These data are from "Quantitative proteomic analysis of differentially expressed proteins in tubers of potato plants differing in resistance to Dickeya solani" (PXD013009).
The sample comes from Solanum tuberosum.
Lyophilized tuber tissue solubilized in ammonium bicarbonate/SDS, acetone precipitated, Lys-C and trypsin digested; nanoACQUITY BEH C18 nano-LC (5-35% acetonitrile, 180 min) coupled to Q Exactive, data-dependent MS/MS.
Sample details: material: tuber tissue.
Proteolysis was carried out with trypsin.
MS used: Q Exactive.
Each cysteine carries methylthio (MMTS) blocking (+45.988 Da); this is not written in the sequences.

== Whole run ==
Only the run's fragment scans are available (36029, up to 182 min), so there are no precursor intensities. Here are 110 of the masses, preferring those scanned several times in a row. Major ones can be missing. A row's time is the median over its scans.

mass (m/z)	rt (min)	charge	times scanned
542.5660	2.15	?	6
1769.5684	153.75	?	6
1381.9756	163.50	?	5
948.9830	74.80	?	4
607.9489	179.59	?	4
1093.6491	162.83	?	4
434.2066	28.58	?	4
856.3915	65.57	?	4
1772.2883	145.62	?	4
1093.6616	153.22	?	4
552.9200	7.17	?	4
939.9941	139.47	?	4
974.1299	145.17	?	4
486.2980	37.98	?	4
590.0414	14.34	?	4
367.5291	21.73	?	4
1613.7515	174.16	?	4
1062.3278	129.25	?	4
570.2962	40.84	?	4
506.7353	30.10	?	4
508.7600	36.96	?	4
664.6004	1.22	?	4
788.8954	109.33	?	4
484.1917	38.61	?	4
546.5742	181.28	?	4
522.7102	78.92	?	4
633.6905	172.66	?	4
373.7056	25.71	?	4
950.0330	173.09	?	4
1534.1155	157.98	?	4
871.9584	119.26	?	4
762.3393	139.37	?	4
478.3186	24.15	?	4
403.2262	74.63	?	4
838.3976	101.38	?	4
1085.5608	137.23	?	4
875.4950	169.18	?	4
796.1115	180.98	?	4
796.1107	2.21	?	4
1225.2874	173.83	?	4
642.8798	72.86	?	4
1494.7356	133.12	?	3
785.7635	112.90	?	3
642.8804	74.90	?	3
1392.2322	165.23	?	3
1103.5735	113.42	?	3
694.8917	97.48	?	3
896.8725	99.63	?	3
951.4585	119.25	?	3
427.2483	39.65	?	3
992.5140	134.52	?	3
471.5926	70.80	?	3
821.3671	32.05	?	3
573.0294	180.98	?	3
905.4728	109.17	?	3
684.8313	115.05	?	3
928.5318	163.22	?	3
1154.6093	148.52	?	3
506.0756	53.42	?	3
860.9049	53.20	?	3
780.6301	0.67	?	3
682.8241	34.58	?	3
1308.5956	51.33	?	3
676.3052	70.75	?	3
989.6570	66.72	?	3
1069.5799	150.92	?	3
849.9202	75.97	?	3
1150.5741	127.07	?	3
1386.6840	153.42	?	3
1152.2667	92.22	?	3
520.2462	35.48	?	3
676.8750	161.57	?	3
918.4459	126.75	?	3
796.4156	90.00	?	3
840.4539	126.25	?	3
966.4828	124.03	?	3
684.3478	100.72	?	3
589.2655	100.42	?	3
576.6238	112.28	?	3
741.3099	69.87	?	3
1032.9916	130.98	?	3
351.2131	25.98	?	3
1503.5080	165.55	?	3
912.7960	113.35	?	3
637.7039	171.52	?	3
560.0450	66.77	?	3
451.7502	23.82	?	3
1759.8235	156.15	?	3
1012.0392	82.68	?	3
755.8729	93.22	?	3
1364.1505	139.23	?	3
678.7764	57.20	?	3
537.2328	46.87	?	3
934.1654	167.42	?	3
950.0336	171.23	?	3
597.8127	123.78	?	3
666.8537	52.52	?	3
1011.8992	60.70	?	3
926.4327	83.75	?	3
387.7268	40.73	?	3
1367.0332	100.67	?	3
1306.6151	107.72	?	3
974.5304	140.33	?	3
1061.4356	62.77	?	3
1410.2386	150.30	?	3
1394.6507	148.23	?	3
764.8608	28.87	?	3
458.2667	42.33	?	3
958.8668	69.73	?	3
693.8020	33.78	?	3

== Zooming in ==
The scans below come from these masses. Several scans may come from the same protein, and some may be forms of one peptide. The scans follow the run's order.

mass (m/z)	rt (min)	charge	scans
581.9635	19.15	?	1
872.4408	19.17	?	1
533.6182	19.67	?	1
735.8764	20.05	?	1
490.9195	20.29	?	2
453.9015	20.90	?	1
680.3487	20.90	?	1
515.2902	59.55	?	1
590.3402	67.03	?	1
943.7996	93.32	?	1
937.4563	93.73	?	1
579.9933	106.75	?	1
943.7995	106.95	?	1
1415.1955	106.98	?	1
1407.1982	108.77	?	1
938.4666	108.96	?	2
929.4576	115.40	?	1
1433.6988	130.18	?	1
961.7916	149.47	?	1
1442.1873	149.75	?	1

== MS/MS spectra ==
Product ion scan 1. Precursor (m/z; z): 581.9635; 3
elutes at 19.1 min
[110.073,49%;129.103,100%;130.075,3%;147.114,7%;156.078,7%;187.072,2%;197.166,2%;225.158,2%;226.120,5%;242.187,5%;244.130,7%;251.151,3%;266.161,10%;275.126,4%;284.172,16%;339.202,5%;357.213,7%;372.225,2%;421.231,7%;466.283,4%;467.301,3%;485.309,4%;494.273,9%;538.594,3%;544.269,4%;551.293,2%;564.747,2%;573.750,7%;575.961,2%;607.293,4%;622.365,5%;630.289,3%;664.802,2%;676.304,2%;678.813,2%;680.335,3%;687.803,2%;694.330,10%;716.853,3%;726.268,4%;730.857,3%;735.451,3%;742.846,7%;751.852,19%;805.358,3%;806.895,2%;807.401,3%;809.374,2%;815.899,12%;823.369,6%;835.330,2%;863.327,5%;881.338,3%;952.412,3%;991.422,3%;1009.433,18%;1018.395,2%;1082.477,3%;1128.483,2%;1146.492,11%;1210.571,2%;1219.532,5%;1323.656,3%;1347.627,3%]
Ion assignments:
147.114 y1
284.172 y2
421.231 y3
607.293 y5
694.330 y6
823.369 y7
952.412 y8
1009.433 y9
1146.492 y10
573.750 y10++
630.289 y11++
751.852 y13++
815.899 y14++
544.269 y14+++
242.187 b2
357.213 b3
485.309 b4
735.451 b6
1323.656 b12
730.857 b13++
129.103 y1-H2O
266.161 y2-H2O
805.358 y7-H2O
991.422 y9-H2O
1128.483 y10-H2O
564.747 y10-H2O++
742.846 y13-H2O++
806.895 y14-H2O++
225.158 b2-NH3
339.202 b3-H2O
467.301 b4-H2O
575.961 prec-H2O+++
187.072 int GE
244.130 int KD
251.151 int IH
275.126 int HH
372.225 int KDK
494.273 int DKIH
110.073 imm H
807.401 y14-H2O++ isotope
Call: IKDKIHGEESGEHHK
Conf.: confident, 99%

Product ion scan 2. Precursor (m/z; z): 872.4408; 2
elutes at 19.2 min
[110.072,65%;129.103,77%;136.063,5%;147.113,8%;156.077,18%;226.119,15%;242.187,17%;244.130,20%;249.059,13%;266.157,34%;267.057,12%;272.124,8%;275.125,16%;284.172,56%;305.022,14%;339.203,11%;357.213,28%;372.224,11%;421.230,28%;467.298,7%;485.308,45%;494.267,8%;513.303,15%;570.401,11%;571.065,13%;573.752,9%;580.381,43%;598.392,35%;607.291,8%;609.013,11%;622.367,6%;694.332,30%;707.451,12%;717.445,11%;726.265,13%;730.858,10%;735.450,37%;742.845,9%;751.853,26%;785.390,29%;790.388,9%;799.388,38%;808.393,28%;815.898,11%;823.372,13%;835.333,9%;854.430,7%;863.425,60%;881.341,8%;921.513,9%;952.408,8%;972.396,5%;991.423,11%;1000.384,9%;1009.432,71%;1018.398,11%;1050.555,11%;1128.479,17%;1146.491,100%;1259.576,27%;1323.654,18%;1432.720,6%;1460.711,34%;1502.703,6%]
Same neutral mass as scan 1, in a different charge state and at about the same time. Recurring here: that scan's y6, y7, y8, y9, y10, y10++, y13++ and y14++.
Ion assignments:
147.113 y1
284.172 y2
421.230 y3
607.291 y5
694.332 y6
823.372 y7
952.408 y8
1009.432 y9
1146.491 y10
573.752 y10++
1259.576 y11
1502.703 y13
751.853 y13++
815.898 y14++
242.187 b2
357.213 b3
485.308 b4
598.392 b5
735.450 b6
921.513 b8
1050.555 b9
1323.654 b12
1460.711 b13
730.858 b13++
799.388 b14++
129.103 y1-H2O
991.423 y9-H2O
1128.479 y10-H2O
742.845 y13-H2O++
339.203 b3-H2O
467.298 b4-H2O
580.381 b5-H2O
717.445 b6-H2O
790.388 b14-H2O++
570.401 a5
707.451 a6
1432.720 a13
244.130 int KD
275.125 int HH
372.224 int KDK
110.072 imm H
Call: IKDKIHGEESGEHHK
Conf.: confident, 99%

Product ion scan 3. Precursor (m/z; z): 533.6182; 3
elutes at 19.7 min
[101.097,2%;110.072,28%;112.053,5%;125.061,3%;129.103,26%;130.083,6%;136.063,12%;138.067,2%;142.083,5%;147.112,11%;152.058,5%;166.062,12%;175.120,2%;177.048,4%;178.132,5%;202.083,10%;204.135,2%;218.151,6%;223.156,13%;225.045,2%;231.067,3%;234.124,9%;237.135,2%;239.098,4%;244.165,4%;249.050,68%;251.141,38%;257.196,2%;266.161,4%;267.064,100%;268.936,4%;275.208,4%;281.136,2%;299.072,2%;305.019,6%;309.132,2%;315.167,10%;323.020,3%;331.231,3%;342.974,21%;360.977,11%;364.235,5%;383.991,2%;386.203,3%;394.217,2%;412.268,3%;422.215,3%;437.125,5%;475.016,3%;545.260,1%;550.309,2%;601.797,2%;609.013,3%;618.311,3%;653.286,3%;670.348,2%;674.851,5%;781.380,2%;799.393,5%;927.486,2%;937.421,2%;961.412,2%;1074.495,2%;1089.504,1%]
Ion assignments:
147.112 y1
275.208 y2
412.268 y3
670.348 y5
799.393 y6
927.486 y7
618.311 y11++
674.851 y12++
364.235 b3
129.103 y1-H2O
257.196 y2-H2O
781.380 y6-H2O
223.156 a2
110.072 imm H
Call: LHIGGGHKEEEHKK
Conf.: confident, 99%

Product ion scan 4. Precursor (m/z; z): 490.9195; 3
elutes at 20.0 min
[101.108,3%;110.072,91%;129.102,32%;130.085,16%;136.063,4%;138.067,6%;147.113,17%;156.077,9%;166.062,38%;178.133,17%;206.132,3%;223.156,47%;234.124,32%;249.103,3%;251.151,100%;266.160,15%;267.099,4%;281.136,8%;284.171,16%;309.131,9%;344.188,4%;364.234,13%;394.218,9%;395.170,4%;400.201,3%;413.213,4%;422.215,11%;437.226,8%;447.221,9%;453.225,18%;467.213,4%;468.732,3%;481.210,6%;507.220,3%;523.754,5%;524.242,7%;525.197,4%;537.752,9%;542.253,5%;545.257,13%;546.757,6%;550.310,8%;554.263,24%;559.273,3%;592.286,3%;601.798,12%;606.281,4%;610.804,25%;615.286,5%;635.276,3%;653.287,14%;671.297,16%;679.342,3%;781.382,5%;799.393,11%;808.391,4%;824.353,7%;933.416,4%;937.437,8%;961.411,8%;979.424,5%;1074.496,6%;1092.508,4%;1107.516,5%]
Against scan 3, this peptide measures about 128.10 Da lighter. The peaks in common include scan 3's b3 and y1. Shifted by that mass, divided by the ion's charge: that scan's y3 to 284.171 (y2 here), y5 to 542.253 (y4 here), y6 to 671.297 (y5 here), y7 to 799.393 (y6 here), y11++ to 554.263 (y10++ here).
Ion assignments:
147.113 y1
284.171 y2
413.213 y3
542.253 y4
671.297 y5
799.393 y6
400.201 y6++
468.732 y7++
1107.516 y10
554.263 y10++
610.804 y11++
679.342 y12++
453.225 y12+++
251.151 b2
364.234 b3
129.102 y1-H2O
130.085 y1-NH3
266.160 y2-H2O
524.242 y4-H2O
653.287 y5-H2O
781.382 y6-H2O
545.257 y10-H2O++
601.798 y11-H2O++
223.156 a2
309.131 int GGGH
525.197 int EEEH
101.108 imm K
110.072 imm H
Call: LHIGGGHKEEEHK
Conf.: confident, 99%

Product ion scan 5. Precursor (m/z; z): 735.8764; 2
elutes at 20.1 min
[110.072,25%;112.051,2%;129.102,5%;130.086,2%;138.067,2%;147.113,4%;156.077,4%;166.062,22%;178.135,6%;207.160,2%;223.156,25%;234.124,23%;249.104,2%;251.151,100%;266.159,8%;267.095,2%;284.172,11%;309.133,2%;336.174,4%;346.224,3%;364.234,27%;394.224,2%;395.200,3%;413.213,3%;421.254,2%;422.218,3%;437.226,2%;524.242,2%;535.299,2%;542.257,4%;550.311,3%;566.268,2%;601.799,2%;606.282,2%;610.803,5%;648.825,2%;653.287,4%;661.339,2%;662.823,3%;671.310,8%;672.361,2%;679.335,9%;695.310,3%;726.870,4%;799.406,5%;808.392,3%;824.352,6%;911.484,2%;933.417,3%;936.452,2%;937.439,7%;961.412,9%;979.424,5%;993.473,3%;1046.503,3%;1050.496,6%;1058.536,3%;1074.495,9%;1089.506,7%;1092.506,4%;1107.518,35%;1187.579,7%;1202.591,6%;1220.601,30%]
The same neutral mass as scan 4, in a different charge state and at about the same time. The peaks in common include scan 4's b3, y1, y2, y3, y4, y10, y11++ and y12++.
Ion assignments:
147.113 y1
284.172 y2
413.213 y3
542.257 y4
936.452 y7
993.473 y8
1050.496 y9
1107.518 y10
1220.601 y11
610.803 y11++
679.335 y12++
251.151 b2
364.234 b3
421.254 b4
535.299 b6
672.361 b7
1058.536 b10
1187.579 b11
662.823 b12++
129.102 y1-H2O
130.086 y1-NH3
266.159 y2-H2O
395.200 y3-H2O
524.242 y4-H2O
653.287 y5-H2O
1089.506 y10-H2O
1202.591 y11-H2O
601.799 y11-H2O++
346.224 b3-H2O
911.484 b9-H2O
223.156 a2
726.870 prec-H2O++
309.133 int GGGH
110.072 imm H
Call: LHIGGGHKEEEHK
Conf.: confident, 99%

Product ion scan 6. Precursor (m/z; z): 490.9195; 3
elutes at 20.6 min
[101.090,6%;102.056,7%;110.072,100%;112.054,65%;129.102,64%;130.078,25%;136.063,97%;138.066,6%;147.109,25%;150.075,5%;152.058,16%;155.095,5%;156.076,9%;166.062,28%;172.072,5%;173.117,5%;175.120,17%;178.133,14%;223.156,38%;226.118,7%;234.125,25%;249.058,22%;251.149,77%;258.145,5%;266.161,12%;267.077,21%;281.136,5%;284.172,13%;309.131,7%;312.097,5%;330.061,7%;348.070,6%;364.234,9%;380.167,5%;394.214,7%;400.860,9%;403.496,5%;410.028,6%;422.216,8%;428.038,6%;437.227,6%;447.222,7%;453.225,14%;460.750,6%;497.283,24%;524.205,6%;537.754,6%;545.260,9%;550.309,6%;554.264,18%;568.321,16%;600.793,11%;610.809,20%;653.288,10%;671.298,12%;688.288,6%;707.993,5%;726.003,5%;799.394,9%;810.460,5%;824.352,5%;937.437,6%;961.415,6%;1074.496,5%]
Same precursor as scan 4. Recurring here: scan 4's b2, b3, y2, y5, y6, y10++, y11++ and y12+++.
Ion assignments:
284.172 y2
671.298 y5
799.394 y6
554.264 y10++
610.809 y11++
453.225 y12+++
251.149 b2
364.234 b3
129.102 y1-H2O
266.161 y2-H2O
653.288 y5-H2O
545.260 y10-H2O++
223.156 a2
172.072 int GGG
309.131 int GGGH
102.056 imm E
110.072 imm H
Call: LHIGGGHKEEEHK
Conf.: probable, 90%

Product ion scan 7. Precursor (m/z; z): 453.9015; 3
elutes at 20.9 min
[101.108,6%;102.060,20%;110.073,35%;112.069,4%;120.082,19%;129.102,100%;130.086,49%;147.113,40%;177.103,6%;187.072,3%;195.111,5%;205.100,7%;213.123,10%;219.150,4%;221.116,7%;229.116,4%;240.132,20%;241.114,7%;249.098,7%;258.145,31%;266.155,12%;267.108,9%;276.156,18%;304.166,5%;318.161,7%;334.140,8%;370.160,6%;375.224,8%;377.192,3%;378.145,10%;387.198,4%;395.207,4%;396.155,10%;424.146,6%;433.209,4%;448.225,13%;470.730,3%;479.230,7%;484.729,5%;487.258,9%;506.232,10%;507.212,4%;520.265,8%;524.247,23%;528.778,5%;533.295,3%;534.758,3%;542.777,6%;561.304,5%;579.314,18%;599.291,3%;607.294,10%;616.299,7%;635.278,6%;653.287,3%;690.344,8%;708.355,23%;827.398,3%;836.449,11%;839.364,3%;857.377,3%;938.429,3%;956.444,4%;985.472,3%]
Ion assignments:
147.113 y1
276.156 y2
375.224 y3
579.314 y5
708.355 y6
836.449 y7
487.258 y8++
616.299 y10++
258.145 b2
524.247 b4
985.472 b8
542.777 b9++
607.294 b10++
129.102 y1-H2O
130.086 y1-NH3
561.304 y5-H2O
690.344 y6-H2O
240.132 b2-H2O
241.114 b2-NH3
370.160 b3-NH3
506.232 b4-H2O
507.212 b4-NH3
318.161 b5-NH3++
484.729 b8-NH3++
101.108 a1
448.225 prec-NH3+++
187.072 int EG
229.116 int VE
249.098 int EH-H2O
267.108 int EH
304.166 int GFV
334.140 int EGF
377.192 int EHK-H2O
395.207 int EHK
433.209 int EGFV
110.073 imm H
120.082 imm F
Call: KEEHKEGFVEK
Conf.: confident, 99%

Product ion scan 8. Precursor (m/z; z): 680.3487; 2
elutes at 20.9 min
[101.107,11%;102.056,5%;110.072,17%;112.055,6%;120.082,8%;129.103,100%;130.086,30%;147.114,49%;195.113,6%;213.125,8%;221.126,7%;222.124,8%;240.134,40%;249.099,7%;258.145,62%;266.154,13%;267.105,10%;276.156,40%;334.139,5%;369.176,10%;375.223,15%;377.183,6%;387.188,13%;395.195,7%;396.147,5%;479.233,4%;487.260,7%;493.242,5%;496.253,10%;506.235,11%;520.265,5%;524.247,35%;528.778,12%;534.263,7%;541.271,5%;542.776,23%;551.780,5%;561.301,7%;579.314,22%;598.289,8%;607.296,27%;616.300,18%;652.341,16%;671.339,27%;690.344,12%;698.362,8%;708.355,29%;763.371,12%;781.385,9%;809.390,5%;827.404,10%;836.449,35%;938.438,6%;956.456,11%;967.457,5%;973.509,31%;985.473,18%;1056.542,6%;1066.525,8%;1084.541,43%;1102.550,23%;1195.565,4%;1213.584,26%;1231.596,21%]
Same neutral mass as scan 7, in a different charge state and at about the same time. Recurring here: scan 7's y1, y2, y3, y5, y6, y7, y8++ and y10++.
Ion assignments:
147.114 y1
276.156 y2
375.223 y3
579.314 y5
708.355 y6
836.449 y7
973.509 y8
487.260 y8++
1102.550 y9
551.780 y9++
1231.596 y10
616.300 y10++
258.145 b2
387.188 b3
524.247 b4
652.341 b5
781.385 b6
985.473 b8
493.242 b8++
1084.541 b9
542.776 b9++
1213.584 b10
607.296 b10++
129.103 y1-H2O
130.086 y1-NH3
561.301 y5-H2O
690.344 y6-H2O
240.134 b2-H2O
369.176 b3-H2O
506.235 b4-H2O
763.371 b6-H2O
967.457 b8-H2O
1066.525 b9-H2O
534.263 b9-NH3++
1195.565 b10-H2O
598.289 b10-H2O++
101.107 a1
496.253 a4
1056.542 a9
671.339 prec-H2O++
334.139 int EGF
102.056 imm E
110.072 imm H
120.082 imm F
Call: KEEHKEGFVEK
Conf.: confident, 99%

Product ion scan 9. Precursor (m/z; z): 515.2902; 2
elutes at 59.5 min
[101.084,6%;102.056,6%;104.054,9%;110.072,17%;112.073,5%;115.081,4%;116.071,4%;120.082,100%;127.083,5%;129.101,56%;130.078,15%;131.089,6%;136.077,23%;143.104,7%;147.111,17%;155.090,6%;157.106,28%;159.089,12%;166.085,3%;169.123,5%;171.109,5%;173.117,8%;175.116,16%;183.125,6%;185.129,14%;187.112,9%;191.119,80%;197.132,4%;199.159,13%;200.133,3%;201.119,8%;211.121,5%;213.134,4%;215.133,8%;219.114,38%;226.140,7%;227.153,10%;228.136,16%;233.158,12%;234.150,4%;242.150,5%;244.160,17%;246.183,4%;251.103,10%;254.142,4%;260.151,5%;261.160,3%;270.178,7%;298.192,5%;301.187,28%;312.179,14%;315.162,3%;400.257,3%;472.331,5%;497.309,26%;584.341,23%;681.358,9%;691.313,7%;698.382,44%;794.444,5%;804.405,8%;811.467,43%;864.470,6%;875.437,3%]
Ion assignments:
147.111 y1
301.187 y3
400.257 y4
497.309 y5
584.341 y6
698.382 y7
811.467 y8
219.114 b2
129.101 y1-H2O
681.358 y7-NH3
794.444 y8-NH3
191.119 a2
228.136 int LN
261.160 int FL
120.082 imm F
Call: AFLNSPVGPK
Conf.: confident, 99%

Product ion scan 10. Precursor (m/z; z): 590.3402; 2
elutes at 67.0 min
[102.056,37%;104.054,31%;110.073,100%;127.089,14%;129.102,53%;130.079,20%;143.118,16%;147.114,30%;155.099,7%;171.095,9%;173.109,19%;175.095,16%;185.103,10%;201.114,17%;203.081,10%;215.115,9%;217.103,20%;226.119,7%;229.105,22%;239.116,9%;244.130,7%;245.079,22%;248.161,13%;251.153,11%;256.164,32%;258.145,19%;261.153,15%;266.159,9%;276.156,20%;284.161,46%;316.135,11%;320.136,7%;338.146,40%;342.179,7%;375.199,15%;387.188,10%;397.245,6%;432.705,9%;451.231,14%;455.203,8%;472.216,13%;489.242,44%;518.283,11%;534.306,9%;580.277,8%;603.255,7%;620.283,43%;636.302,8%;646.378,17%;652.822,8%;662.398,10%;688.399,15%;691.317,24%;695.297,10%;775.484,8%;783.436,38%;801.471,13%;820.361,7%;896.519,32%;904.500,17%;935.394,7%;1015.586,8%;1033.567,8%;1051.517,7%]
Ion assignments:
147.114 y1
276.156 y2
518.283 y4
646.378 y5
783.436 y6
896.519 y7
284.161 b3
397.245 b4
534.306 b5
662.398 b6
775.484 b7
1033.567 b9
129.102 y1-H2O
258.145 y2-H2O
387.188 y3-H2O
256.164 a3
102.056 imm E
110.073 imm H
Call: [+42.0106]-AGIIHKIEEK
Conf.: confident, 99%

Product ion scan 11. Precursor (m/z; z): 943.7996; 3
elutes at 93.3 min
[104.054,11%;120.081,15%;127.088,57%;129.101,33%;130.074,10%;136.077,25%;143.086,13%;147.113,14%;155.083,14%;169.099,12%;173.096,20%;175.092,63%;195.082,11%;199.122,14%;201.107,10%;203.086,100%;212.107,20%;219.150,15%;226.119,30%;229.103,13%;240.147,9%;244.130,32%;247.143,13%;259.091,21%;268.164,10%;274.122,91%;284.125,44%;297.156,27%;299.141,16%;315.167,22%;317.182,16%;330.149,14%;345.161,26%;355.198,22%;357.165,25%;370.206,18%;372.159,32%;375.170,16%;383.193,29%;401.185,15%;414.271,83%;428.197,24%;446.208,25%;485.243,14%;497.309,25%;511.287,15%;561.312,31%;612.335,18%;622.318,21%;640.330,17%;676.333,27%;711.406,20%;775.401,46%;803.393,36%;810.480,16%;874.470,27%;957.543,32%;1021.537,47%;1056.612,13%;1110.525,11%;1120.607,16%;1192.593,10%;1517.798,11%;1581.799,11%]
Ion assignments:
147.113 y1
414.271 y4
561.312 y5
676.333 y6
775.401 y7
874.470 y8
1021.537 y9
1120.607 y10
1581.799 y14
1192.593 y21++
203.086 b2
274.122 b3
345.161 b4
446.208 b5
129.101 y1-H2O
497.309 y5-CH4SO
612.335 y6-CH4SO
711.406 y7-CH4SO
957.543 y9-CH4SO
1056.612 y10-CH4SO
1517.798 y14-CH4SO
428.197 b5-H2O
175.092 a2
127.088 int PG-CO
155.083 int PG
169.099 int PA
219.150 int VF-CO
226.119 int AAT-H2O
244.130 int AAT
247.143 int VF
268.164 int PGL
284.125 int PAD
375.170 int MAAT
383.193 int PADV
511.287 int PADVK
640.330 int PADVKE
104.054 imm M
120.081 imm F
136.077 imm Y
Call: AMAATPADVKEYPNSYVFVVDM[+15.9949]PGLK
Conf.: confident, 99%

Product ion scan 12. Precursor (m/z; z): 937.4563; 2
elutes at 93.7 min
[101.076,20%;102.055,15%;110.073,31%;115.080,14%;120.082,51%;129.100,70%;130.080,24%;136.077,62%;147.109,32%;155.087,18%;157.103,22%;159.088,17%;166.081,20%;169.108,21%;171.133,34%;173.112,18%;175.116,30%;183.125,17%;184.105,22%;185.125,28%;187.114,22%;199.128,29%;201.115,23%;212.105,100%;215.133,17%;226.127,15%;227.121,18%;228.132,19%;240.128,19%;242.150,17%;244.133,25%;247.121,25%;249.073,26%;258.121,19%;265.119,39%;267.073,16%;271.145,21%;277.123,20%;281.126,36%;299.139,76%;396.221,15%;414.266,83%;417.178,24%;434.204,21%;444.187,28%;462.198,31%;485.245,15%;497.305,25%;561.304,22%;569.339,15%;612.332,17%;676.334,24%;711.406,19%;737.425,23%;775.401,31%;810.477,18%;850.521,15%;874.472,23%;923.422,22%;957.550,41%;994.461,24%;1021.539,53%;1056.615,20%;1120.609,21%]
Compared with scan 11, this peptide measures about 955.48 Da lighter. Recurring here: that scan's y5, y6, y7, y8, y9 and y10.
Ion assignments:
561.304 y5
676.334 y6
775.401 y7
874.472 y8
1021.539 y9
1120.609 y10
497.305 y5-CH4SO
612.332 y6-CH4SO
711.406 y7-CH4SO
810.477 y8-CH4SO
1056.615 y10-CH4SO
102.055 a1
265.119 a2
462.198 int YPNS
120.082 imm F
136.077 imm Y
Call: EYPNSYVFVVDM[+15.9949]PGLK
Conf.: probable, 90%

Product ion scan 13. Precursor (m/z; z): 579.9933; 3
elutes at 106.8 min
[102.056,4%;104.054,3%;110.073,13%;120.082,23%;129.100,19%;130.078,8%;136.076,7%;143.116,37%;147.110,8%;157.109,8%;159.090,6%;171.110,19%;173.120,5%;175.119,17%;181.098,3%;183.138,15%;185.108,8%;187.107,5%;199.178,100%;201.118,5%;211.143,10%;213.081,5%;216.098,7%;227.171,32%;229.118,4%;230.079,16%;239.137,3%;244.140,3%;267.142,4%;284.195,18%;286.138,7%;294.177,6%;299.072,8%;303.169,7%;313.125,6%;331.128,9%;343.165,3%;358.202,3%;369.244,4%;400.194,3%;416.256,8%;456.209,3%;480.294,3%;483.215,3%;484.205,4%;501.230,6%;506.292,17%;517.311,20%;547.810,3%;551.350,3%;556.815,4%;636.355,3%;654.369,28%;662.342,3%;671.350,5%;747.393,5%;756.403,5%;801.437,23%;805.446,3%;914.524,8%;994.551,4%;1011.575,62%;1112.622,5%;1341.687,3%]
Ion assignments:
175.119 y1
517.311 y4
654.369 y5
801.437 y6
914.524 y7
1011.575 y8
506.292 y8++
1112.622 y9
556.815 y9++
1341.687 y11
671.350 y11++
756.403 y13++
284.195 b3
157.109 y1-H2O
636.355 y5-H2O
994.551 y8-NH3
547.810 y9-H2O++
662.342 y11-H2O++
747.393 y13-H2O++
199.178 a2
211.143 int PL
216.098 int NT
229.118 int ID
230.079 int DN
286.138 int GID
331.128 int DNT
110.073 imm H
120.082 imm F
Call: LLGIDNTPLFHTLQR
Conf.: confident, 99%

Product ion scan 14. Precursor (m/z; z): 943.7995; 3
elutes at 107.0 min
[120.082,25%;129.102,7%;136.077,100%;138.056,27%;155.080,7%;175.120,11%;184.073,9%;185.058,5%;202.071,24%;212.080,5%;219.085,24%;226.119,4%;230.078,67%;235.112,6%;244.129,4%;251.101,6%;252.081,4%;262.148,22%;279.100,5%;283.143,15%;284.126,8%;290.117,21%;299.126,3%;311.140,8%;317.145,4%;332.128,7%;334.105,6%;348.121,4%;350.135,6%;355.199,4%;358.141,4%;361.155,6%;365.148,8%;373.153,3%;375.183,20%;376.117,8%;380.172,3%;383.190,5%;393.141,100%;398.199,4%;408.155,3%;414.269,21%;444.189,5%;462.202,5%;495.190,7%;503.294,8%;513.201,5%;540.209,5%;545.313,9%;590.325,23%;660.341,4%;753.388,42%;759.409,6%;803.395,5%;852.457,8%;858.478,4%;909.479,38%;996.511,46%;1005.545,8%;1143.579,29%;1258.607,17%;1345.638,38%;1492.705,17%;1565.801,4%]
Ion assignments:
414.269 y4
545.313 y5
660.341 y6
759.409 y7
858.478 y8
1005.545 y9
1565.801 y14
290.117 b3
361.155 b4
462.202 b5
129.102 y1-H2O
155.080 b2-CH4SO
226.119 b3-CH4SO
444.189 b5-H2O
244.129 int AAT
284.126 int PAD
365.148 int NSY
120.082 imm F
136.077 imm Y
Call: AM[+15.9949]AATPADVKEYPNSYVFVVDMPGLK
Conf.: probable, 90%

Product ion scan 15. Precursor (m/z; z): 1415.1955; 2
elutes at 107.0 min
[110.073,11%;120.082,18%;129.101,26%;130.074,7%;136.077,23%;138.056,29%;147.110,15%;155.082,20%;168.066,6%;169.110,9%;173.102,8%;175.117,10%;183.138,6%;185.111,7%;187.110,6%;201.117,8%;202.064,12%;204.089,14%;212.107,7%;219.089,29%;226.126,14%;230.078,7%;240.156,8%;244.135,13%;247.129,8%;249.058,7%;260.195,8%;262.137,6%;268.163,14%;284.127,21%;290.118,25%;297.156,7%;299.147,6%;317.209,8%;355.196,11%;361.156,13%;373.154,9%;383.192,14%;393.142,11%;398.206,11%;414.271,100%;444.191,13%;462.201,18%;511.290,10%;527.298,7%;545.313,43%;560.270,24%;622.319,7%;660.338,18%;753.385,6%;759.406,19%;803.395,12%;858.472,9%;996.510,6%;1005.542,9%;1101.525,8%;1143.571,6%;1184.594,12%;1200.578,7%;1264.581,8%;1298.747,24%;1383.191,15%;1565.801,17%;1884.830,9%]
The same neutral mass as scan 14, in a different charge state and at about the same time. The peaks in common include scan 14's b5, y4, y5, y6, y7, y8, y9 and y14.
Ion assignments:
260.195 y2
414.271 y4
545.313 y5
660.338 y6
759.406 y7
858.472 y8
1005.542 y9
1565.801 y14
1184.594 y21++
290.118 b3
361.156 b4
462.201 b5
1101.525 b11
1264.581 b12
129.101 y1-H2O
155.082 b2-CH4SO
297.156 b4-CH4SO
398.206 b5-CH4SO
444.191 b5-H2O
1383.191 prec-CH4SO++
268.163 int PGL
383.192 int PADV
511.290 int PADVK
120.082 imm F
136.077 imm Y
Call: AM[+15.9949]AATPADVKEYPNSYVFVVDMPGLK
Conf.: probable, 90%

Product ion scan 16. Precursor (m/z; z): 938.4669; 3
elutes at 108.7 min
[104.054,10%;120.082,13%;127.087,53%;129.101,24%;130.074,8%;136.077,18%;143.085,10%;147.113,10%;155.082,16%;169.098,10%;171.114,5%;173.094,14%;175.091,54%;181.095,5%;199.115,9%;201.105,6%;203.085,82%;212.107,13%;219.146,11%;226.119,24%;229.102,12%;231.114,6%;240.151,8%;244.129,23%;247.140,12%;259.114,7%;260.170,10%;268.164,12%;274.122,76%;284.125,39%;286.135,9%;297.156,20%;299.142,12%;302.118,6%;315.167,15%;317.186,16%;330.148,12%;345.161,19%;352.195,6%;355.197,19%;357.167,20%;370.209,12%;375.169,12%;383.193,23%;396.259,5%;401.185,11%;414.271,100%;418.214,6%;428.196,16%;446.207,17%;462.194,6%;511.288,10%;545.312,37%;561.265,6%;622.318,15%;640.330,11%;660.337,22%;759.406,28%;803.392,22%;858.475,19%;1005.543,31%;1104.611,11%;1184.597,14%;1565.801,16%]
Compared with scan 15, this peptide measures about 16.00 Da lighter. Recurring here: that scan's y4, y5, y6, y7, y8, y9, y14 and y21++. Shifted by that mass: scan 15's b3 to 274.122, b4 to 345.161, b5 to 446.207.
Ion assignments:
147.113 y1
414.271 y4
545.312 y5
660.337 y6
759.406 y7
858.475 y8
1005.543 y9
1104.611 y10
1565.801 y14
1184.597 y21++
203.085 b2
274.122 b3
345.161 b4
446.207 b5
129.101 y1-H2O
396.259 y4-H2O
428.196 b5-H2O
175.091 a2
418.214 a5
127.087 int PG-CO
155.082 int PG
169.098 int PA
171.114 int GL
201.105 int MP-CO
226.119 int AAT-H2O
229.102 int MP
244.129 int AAT
268.164 int PGL
284.125 int PAD
375.169 int YPN
383.193 int PADV
462.194 int YPNS
511.288 int PADVK
561.265 int PNSYV
640.330 int PADVKE
104.054 imm M
120.082 imm F
136.077 imm Y
Call: AMAATPADVKEYPNSYVFVVDMPGLK
Conf.: confident, 99%

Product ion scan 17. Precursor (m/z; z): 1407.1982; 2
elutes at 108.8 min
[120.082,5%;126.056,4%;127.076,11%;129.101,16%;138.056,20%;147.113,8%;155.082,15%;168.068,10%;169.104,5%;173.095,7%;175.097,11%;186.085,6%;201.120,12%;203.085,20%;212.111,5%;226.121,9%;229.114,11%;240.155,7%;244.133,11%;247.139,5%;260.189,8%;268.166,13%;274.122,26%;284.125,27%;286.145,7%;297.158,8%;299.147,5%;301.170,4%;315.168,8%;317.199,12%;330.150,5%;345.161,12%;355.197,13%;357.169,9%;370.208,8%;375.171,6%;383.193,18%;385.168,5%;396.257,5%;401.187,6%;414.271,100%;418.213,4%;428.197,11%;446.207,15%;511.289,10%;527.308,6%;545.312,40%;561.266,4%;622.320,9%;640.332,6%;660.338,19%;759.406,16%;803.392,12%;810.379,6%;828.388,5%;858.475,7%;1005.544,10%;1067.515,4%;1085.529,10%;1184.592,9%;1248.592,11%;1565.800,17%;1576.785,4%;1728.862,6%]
Same neutral mass as scan 16, at another charge and at about the same time. Recurring here: scan 16's y4, y5, y6, y7, y8, y9, y14 and y21++.
Ion assignments:
147.113 y1
414.271 y4
545.312 y5
660.338 y6
759.406 y7
858.475 y8
1005.544 y9
1565.800 y14
1728.862 y15
1184.592 y21++
203.085 b2
274.122 b3
345.161 b4
446.207 b5
828.388 b9
1085.529 b11
1248.592 b12
129.101 y1-H2O
396.257 y4-H2O
428.197 b5-H2O
810.379 b9-H2O
1067.515 b11-H2O
418.213 a5
155.082 int PG
268.166 int PGL
284.125 int PAD
375.171 int MAAT
383.193 int PADV
511.289 int PADVK
561.266 int PNSYV
640.332 int PADVKE
120.082 imm F
Call: AMAATPADVKEYPNSYVFVVDMPGLK
Conf.: confident, 99%

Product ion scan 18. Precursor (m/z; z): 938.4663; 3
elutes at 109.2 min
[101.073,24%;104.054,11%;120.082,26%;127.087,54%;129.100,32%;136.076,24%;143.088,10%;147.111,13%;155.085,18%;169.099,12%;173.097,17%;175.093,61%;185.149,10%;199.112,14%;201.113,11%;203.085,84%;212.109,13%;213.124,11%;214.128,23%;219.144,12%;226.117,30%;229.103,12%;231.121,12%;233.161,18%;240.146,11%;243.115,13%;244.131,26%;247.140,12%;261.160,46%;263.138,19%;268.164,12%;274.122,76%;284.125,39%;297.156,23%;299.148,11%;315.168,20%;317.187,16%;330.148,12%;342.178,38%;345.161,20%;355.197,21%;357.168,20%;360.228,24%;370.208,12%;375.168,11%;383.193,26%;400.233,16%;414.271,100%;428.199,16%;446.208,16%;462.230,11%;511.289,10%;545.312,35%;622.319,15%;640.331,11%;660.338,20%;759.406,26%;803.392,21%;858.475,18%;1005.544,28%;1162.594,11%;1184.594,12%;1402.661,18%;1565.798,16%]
Same precursor as scan 16. Recurring here: scan 16's y4, y5, y6, y7, y8, y9, y14 and y21++.
Ion assignments:
147.111 y1
414.271 y4
545.312 y5
660.338 y6
759.406 y7
858.475 y8
1005.544 y9
1565.798 y14
1184.594 y21++
203.085 b2
274.122 b3
345.161 b4
446.208 b5
428.199 b5-H2O
175.093 a2
226.117 int AAT-H2O
229.103 int MP
244.131 int AAT
263.138 int YV
268.164 int PGL
284.125 int PAD
375.168 int YPN
383.193 int PADV
511.289 int PADVK
640.331 int PADVKE
104.054 imm M
120.082 imm F
136.076 imm Y
Call: AMAATPADVKEYPNSYVFVVDMPGLK
Conf.: probable, 90%

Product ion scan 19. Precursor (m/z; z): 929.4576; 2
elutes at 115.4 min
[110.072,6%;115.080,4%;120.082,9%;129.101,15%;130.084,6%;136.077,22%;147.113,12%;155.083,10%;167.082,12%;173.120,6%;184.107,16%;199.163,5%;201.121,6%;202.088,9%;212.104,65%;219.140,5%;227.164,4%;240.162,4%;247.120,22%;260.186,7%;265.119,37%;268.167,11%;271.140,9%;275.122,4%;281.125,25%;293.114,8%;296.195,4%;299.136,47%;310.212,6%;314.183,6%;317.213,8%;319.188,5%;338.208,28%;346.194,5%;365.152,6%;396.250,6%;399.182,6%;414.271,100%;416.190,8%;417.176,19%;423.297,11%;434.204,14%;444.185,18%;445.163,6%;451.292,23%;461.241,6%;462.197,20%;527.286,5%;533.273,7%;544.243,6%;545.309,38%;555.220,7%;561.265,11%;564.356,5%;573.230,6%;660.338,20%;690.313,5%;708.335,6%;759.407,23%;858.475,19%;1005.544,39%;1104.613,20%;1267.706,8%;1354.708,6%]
Relative to scan 12, this peptide measures about 16.00 Da lighter. Shifted by that mass: scan 12's y5 to 545.309, y6 to 660.338, y7 to 759.407, y8 to 858.475, y9 to 1005.544.
Ion assignments:
147.113 y1
414.271 y4
545.309 y5
660.338 y6
759.407 y7
858.475 y8
1005.544 y9
1104.613 y10
1354.708 y12
293.114 b2
129.101 y1-H2O
130.084 y1-NH3
573.230 b5-H2O
265.119 a2
155.083 int PG
184.107 int PN-CO
212.104 int PN
268.167 int PGL
281.125 int PNS-H2O
299.136 int PNS
461.241 int FVVD
462.197 int YPNS
561.265 int PNSYV
708.335 int PNSYVF
120.082 imm F
136.077 imm Y
Call: EYPNSYVFVVDMPGLK
Conf.: confident, 99%

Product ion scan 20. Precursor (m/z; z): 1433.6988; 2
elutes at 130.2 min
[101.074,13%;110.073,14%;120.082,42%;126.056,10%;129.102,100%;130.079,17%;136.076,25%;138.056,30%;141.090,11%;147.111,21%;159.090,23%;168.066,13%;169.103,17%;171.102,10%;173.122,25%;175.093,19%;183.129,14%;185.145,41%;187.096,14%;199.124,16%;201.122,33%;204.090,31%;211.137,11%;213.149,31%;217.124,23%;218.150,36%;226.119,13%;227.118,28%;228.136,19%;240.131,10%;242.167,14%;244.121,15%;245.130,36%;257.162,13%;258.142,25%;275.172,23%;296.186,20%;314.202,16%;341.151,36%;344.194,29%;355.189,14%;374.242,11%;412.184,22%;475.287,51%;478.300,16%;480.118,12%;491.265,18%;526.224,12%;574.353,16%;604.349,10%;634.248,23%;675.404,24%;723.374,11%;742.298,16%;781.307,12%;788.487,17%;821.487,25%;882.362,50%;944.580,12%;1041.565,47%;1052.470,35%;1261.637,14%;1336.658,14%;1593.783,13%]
Ion assignments:
147.111 y1
275.172 y2
374.242 y3
475.287 y4
574.353 y5
675.404 y6
788.487 y7
944.580 y9
1336.658 y12
1593.783 y15
129.102 y1-H2O
257.162 y2-H2O
258.142 y2-NH3
120.082 imm F
Call: FSLPENANTDAISAVCQDGVLTVTVQK
Conf.: probable, 90%

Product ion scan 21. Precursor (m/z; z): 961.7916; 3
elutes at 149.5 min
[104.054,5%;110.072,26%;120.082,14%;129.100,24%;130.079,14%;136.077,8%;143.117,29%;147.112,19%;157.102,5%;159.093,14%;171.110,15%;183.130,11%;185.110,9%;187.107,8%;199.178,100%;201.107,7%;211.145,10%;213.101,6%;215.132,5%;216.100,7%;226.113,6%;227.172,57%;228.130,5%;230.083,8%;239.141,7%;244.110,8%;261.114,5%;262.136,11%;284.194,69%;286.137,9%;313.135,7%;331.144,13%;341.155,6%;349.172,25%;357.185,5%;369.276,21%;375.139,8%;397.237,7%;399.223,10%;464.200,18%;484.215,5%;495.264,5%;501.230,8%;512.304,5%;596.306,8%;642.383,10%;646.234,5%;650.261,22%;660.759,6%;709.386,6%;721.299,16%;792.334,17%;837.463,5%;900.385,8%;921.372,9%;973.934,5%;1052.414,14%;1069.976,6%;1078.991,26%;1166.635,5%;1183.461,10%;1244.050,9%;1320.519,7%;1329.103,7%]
Ion assignments:
147.112 y1
262.136 y2
349.172 y3
464.200 y4
650.261 y6
721.299 y7
792.334 y8
921.372 y9
1052.414 y10
1183.461 y11
1320.519 y12
660.759 y12++
900.385 y16++
973.934 y17++
1078.991 y19++
1244.050 y22++
1329.103 y24++
227.172 b2
284.194 b3
512.304 b5
129.100 y1-H2O
1069.976 y19-H2O++
709.386 b7-H2O
199.178 a2
143.117 int LG-CO
171.110 int LG
211.145 int PL
286.137 int GID
399.223 int LGID
104.054 imm M
110.072 imm H
120.082 imm F
Call: LLGIDNTPLFHTLQHMMEAAGEDSDK
Conf.: confident, 99%

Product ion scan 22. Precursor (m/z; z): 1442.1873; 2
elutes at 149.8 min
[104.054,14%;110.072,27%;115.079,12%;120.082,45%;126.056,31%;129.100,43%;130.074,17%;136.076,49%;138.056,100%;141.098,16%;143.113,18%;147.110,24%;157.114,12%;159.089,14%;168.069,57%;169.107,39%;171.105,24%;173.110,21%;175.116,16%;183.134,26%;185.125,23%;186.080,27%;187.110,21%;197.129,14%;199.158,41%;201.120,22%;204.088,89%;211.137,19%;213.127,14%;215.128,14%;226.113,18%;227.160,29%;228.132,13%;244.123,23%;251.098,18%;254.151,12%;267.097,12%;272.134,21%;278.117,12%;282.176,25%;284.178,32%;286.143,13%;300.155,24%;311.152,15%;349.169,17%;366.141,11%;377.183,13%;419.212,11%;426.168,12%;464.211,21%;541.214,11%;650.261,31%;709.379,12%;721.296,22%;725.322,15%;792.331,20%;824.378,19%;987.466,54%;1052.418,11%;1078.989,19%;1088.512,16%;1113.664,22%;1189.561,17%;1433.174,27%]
The same neutral mass as scan 21, in a different charge state and at about the same time. Recurring here: scan 21's y1, y3, y6, y7, y8, y10 and y19++.
Ion assignments:
147.110 y1
349.169 y3
650.261 y6
721.296 y7
792.331 y8
1052.418 y10
1078.989 y19++
129.100 y1-H2O
709.379 b7-H2O
1433.174 prec-H2O++
104.054 imm M
110.072 imm H
120.082 imm F
Call: LLGIDNTPLFHTLQHMMEAAGEDSDK
Conf.: probable, 90%

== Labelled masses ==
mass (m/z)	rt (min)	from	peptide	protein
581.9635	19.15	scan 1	IKDKIHGEESGEHHK	Dehydrin 13 (A0ABQ7UTX8)
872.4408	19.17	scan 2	IKDKIHGEESGEHHK	Dehydrin 13 (A0ABQ7UTX8)
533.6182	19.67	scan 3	LHIGGGHKEEEHKK	Dehydrin 13 (A0ABQ7UTX8)
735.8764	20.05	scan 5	LHIGGGHKEEEHK	Dehydrin 13 (A0ABQ7UTX8)
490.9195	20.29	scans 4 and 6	LHIGGGHKEEEHK	Dehydrin 13 (A0ABQ7UTX8)
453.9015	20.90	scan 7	KEEHKEGFVEK	Dehydrin 13 (A0ABQ7UTX8)
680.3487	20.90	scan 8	KEEHKEGFVEK	Dehydrin 13 (A0ABQ7UTX8)
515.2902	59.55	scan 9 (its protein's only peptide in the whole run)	AFLNSPVGPK	Uncharacterized protein (A0ABQ7W3E3) (rests on one peptide)
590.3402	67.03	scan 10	[+42.0106]-AGIIHKIEEK	Dehydrin 13 (A0ABQ7UTX8)
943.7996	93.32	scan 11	AMAATPADVKEYPNSYVFVVDM[+15.9949]PGLK	SHSP domain-containing protein (A0ABQ7U2Z6)
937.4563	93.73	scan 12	EYPNSYVFVVDM[+15.9949]PGLK	SHSP domain-containing protein (A0ABQ7U2Z6)
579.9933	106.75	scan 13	LLGIDNTPLFHTLQR	a variant or close relative of SHSP domain-containing protein (A0ABQ7U2Z6)
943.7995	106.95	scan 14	AM[+15.9949]AATPADVKEYPNSYVFVVDMPGLK	SHSP domain-containing protein (A0ABQ7U2Z6)
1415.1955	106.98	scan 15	AM[+15.9949]AATPADVKEYPNSYVFVVDMPGLK	SHSP domain-containing protein (A0ABQ7U2Z6)
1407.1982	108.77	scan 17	AMAATPADVKEYPNSYVFVVDMPGLK	SHSP domain-containing protein (A0ABQ7U2Z6)
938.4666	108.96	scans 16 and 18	AMAATPADVKEYPNSYVFVVDMPGLK	SHSP domain-containing protein (A0ABQ7U2Z6)
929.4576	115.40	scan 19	EYPNSYVFVVDMPGLK	SHSP domain-containing protein (A0ABQ7U2Z6)
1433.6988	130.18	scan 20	FSLPENANTDAISAVCQDGVLTVTVQK	SHSP domain-containing protein (A0ABQ7U2Z6)
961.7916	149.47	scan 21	LLGIDNTPLFHTLQHMMEAAGEDSDK	SHSP domain-containing protein (A0ABQ7U2Z6)
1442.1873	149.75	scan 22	LLGIDNTPLFHTLQHMMEAAGEDSDK	SHSP domain-containing protein (A0ABQ7U2Z6)

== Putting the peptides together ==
- Scans 1, 2, 3, 4, 5, 6, 7, 8 and 10: 5 peptides of Dehydrin 13 (KY290_025564, A0ABQ7UTX8). These scans cover residues 2-25 and 35-60 of its 91 residues.
- Scans 11, 12, 13, 14, 15, 16, 17, 18, 19, 20, 21 and 22: 5 peptides of SHSP domain-containing protein (KY290_033886, A0ABQ7U2Z6) or of its close relatives.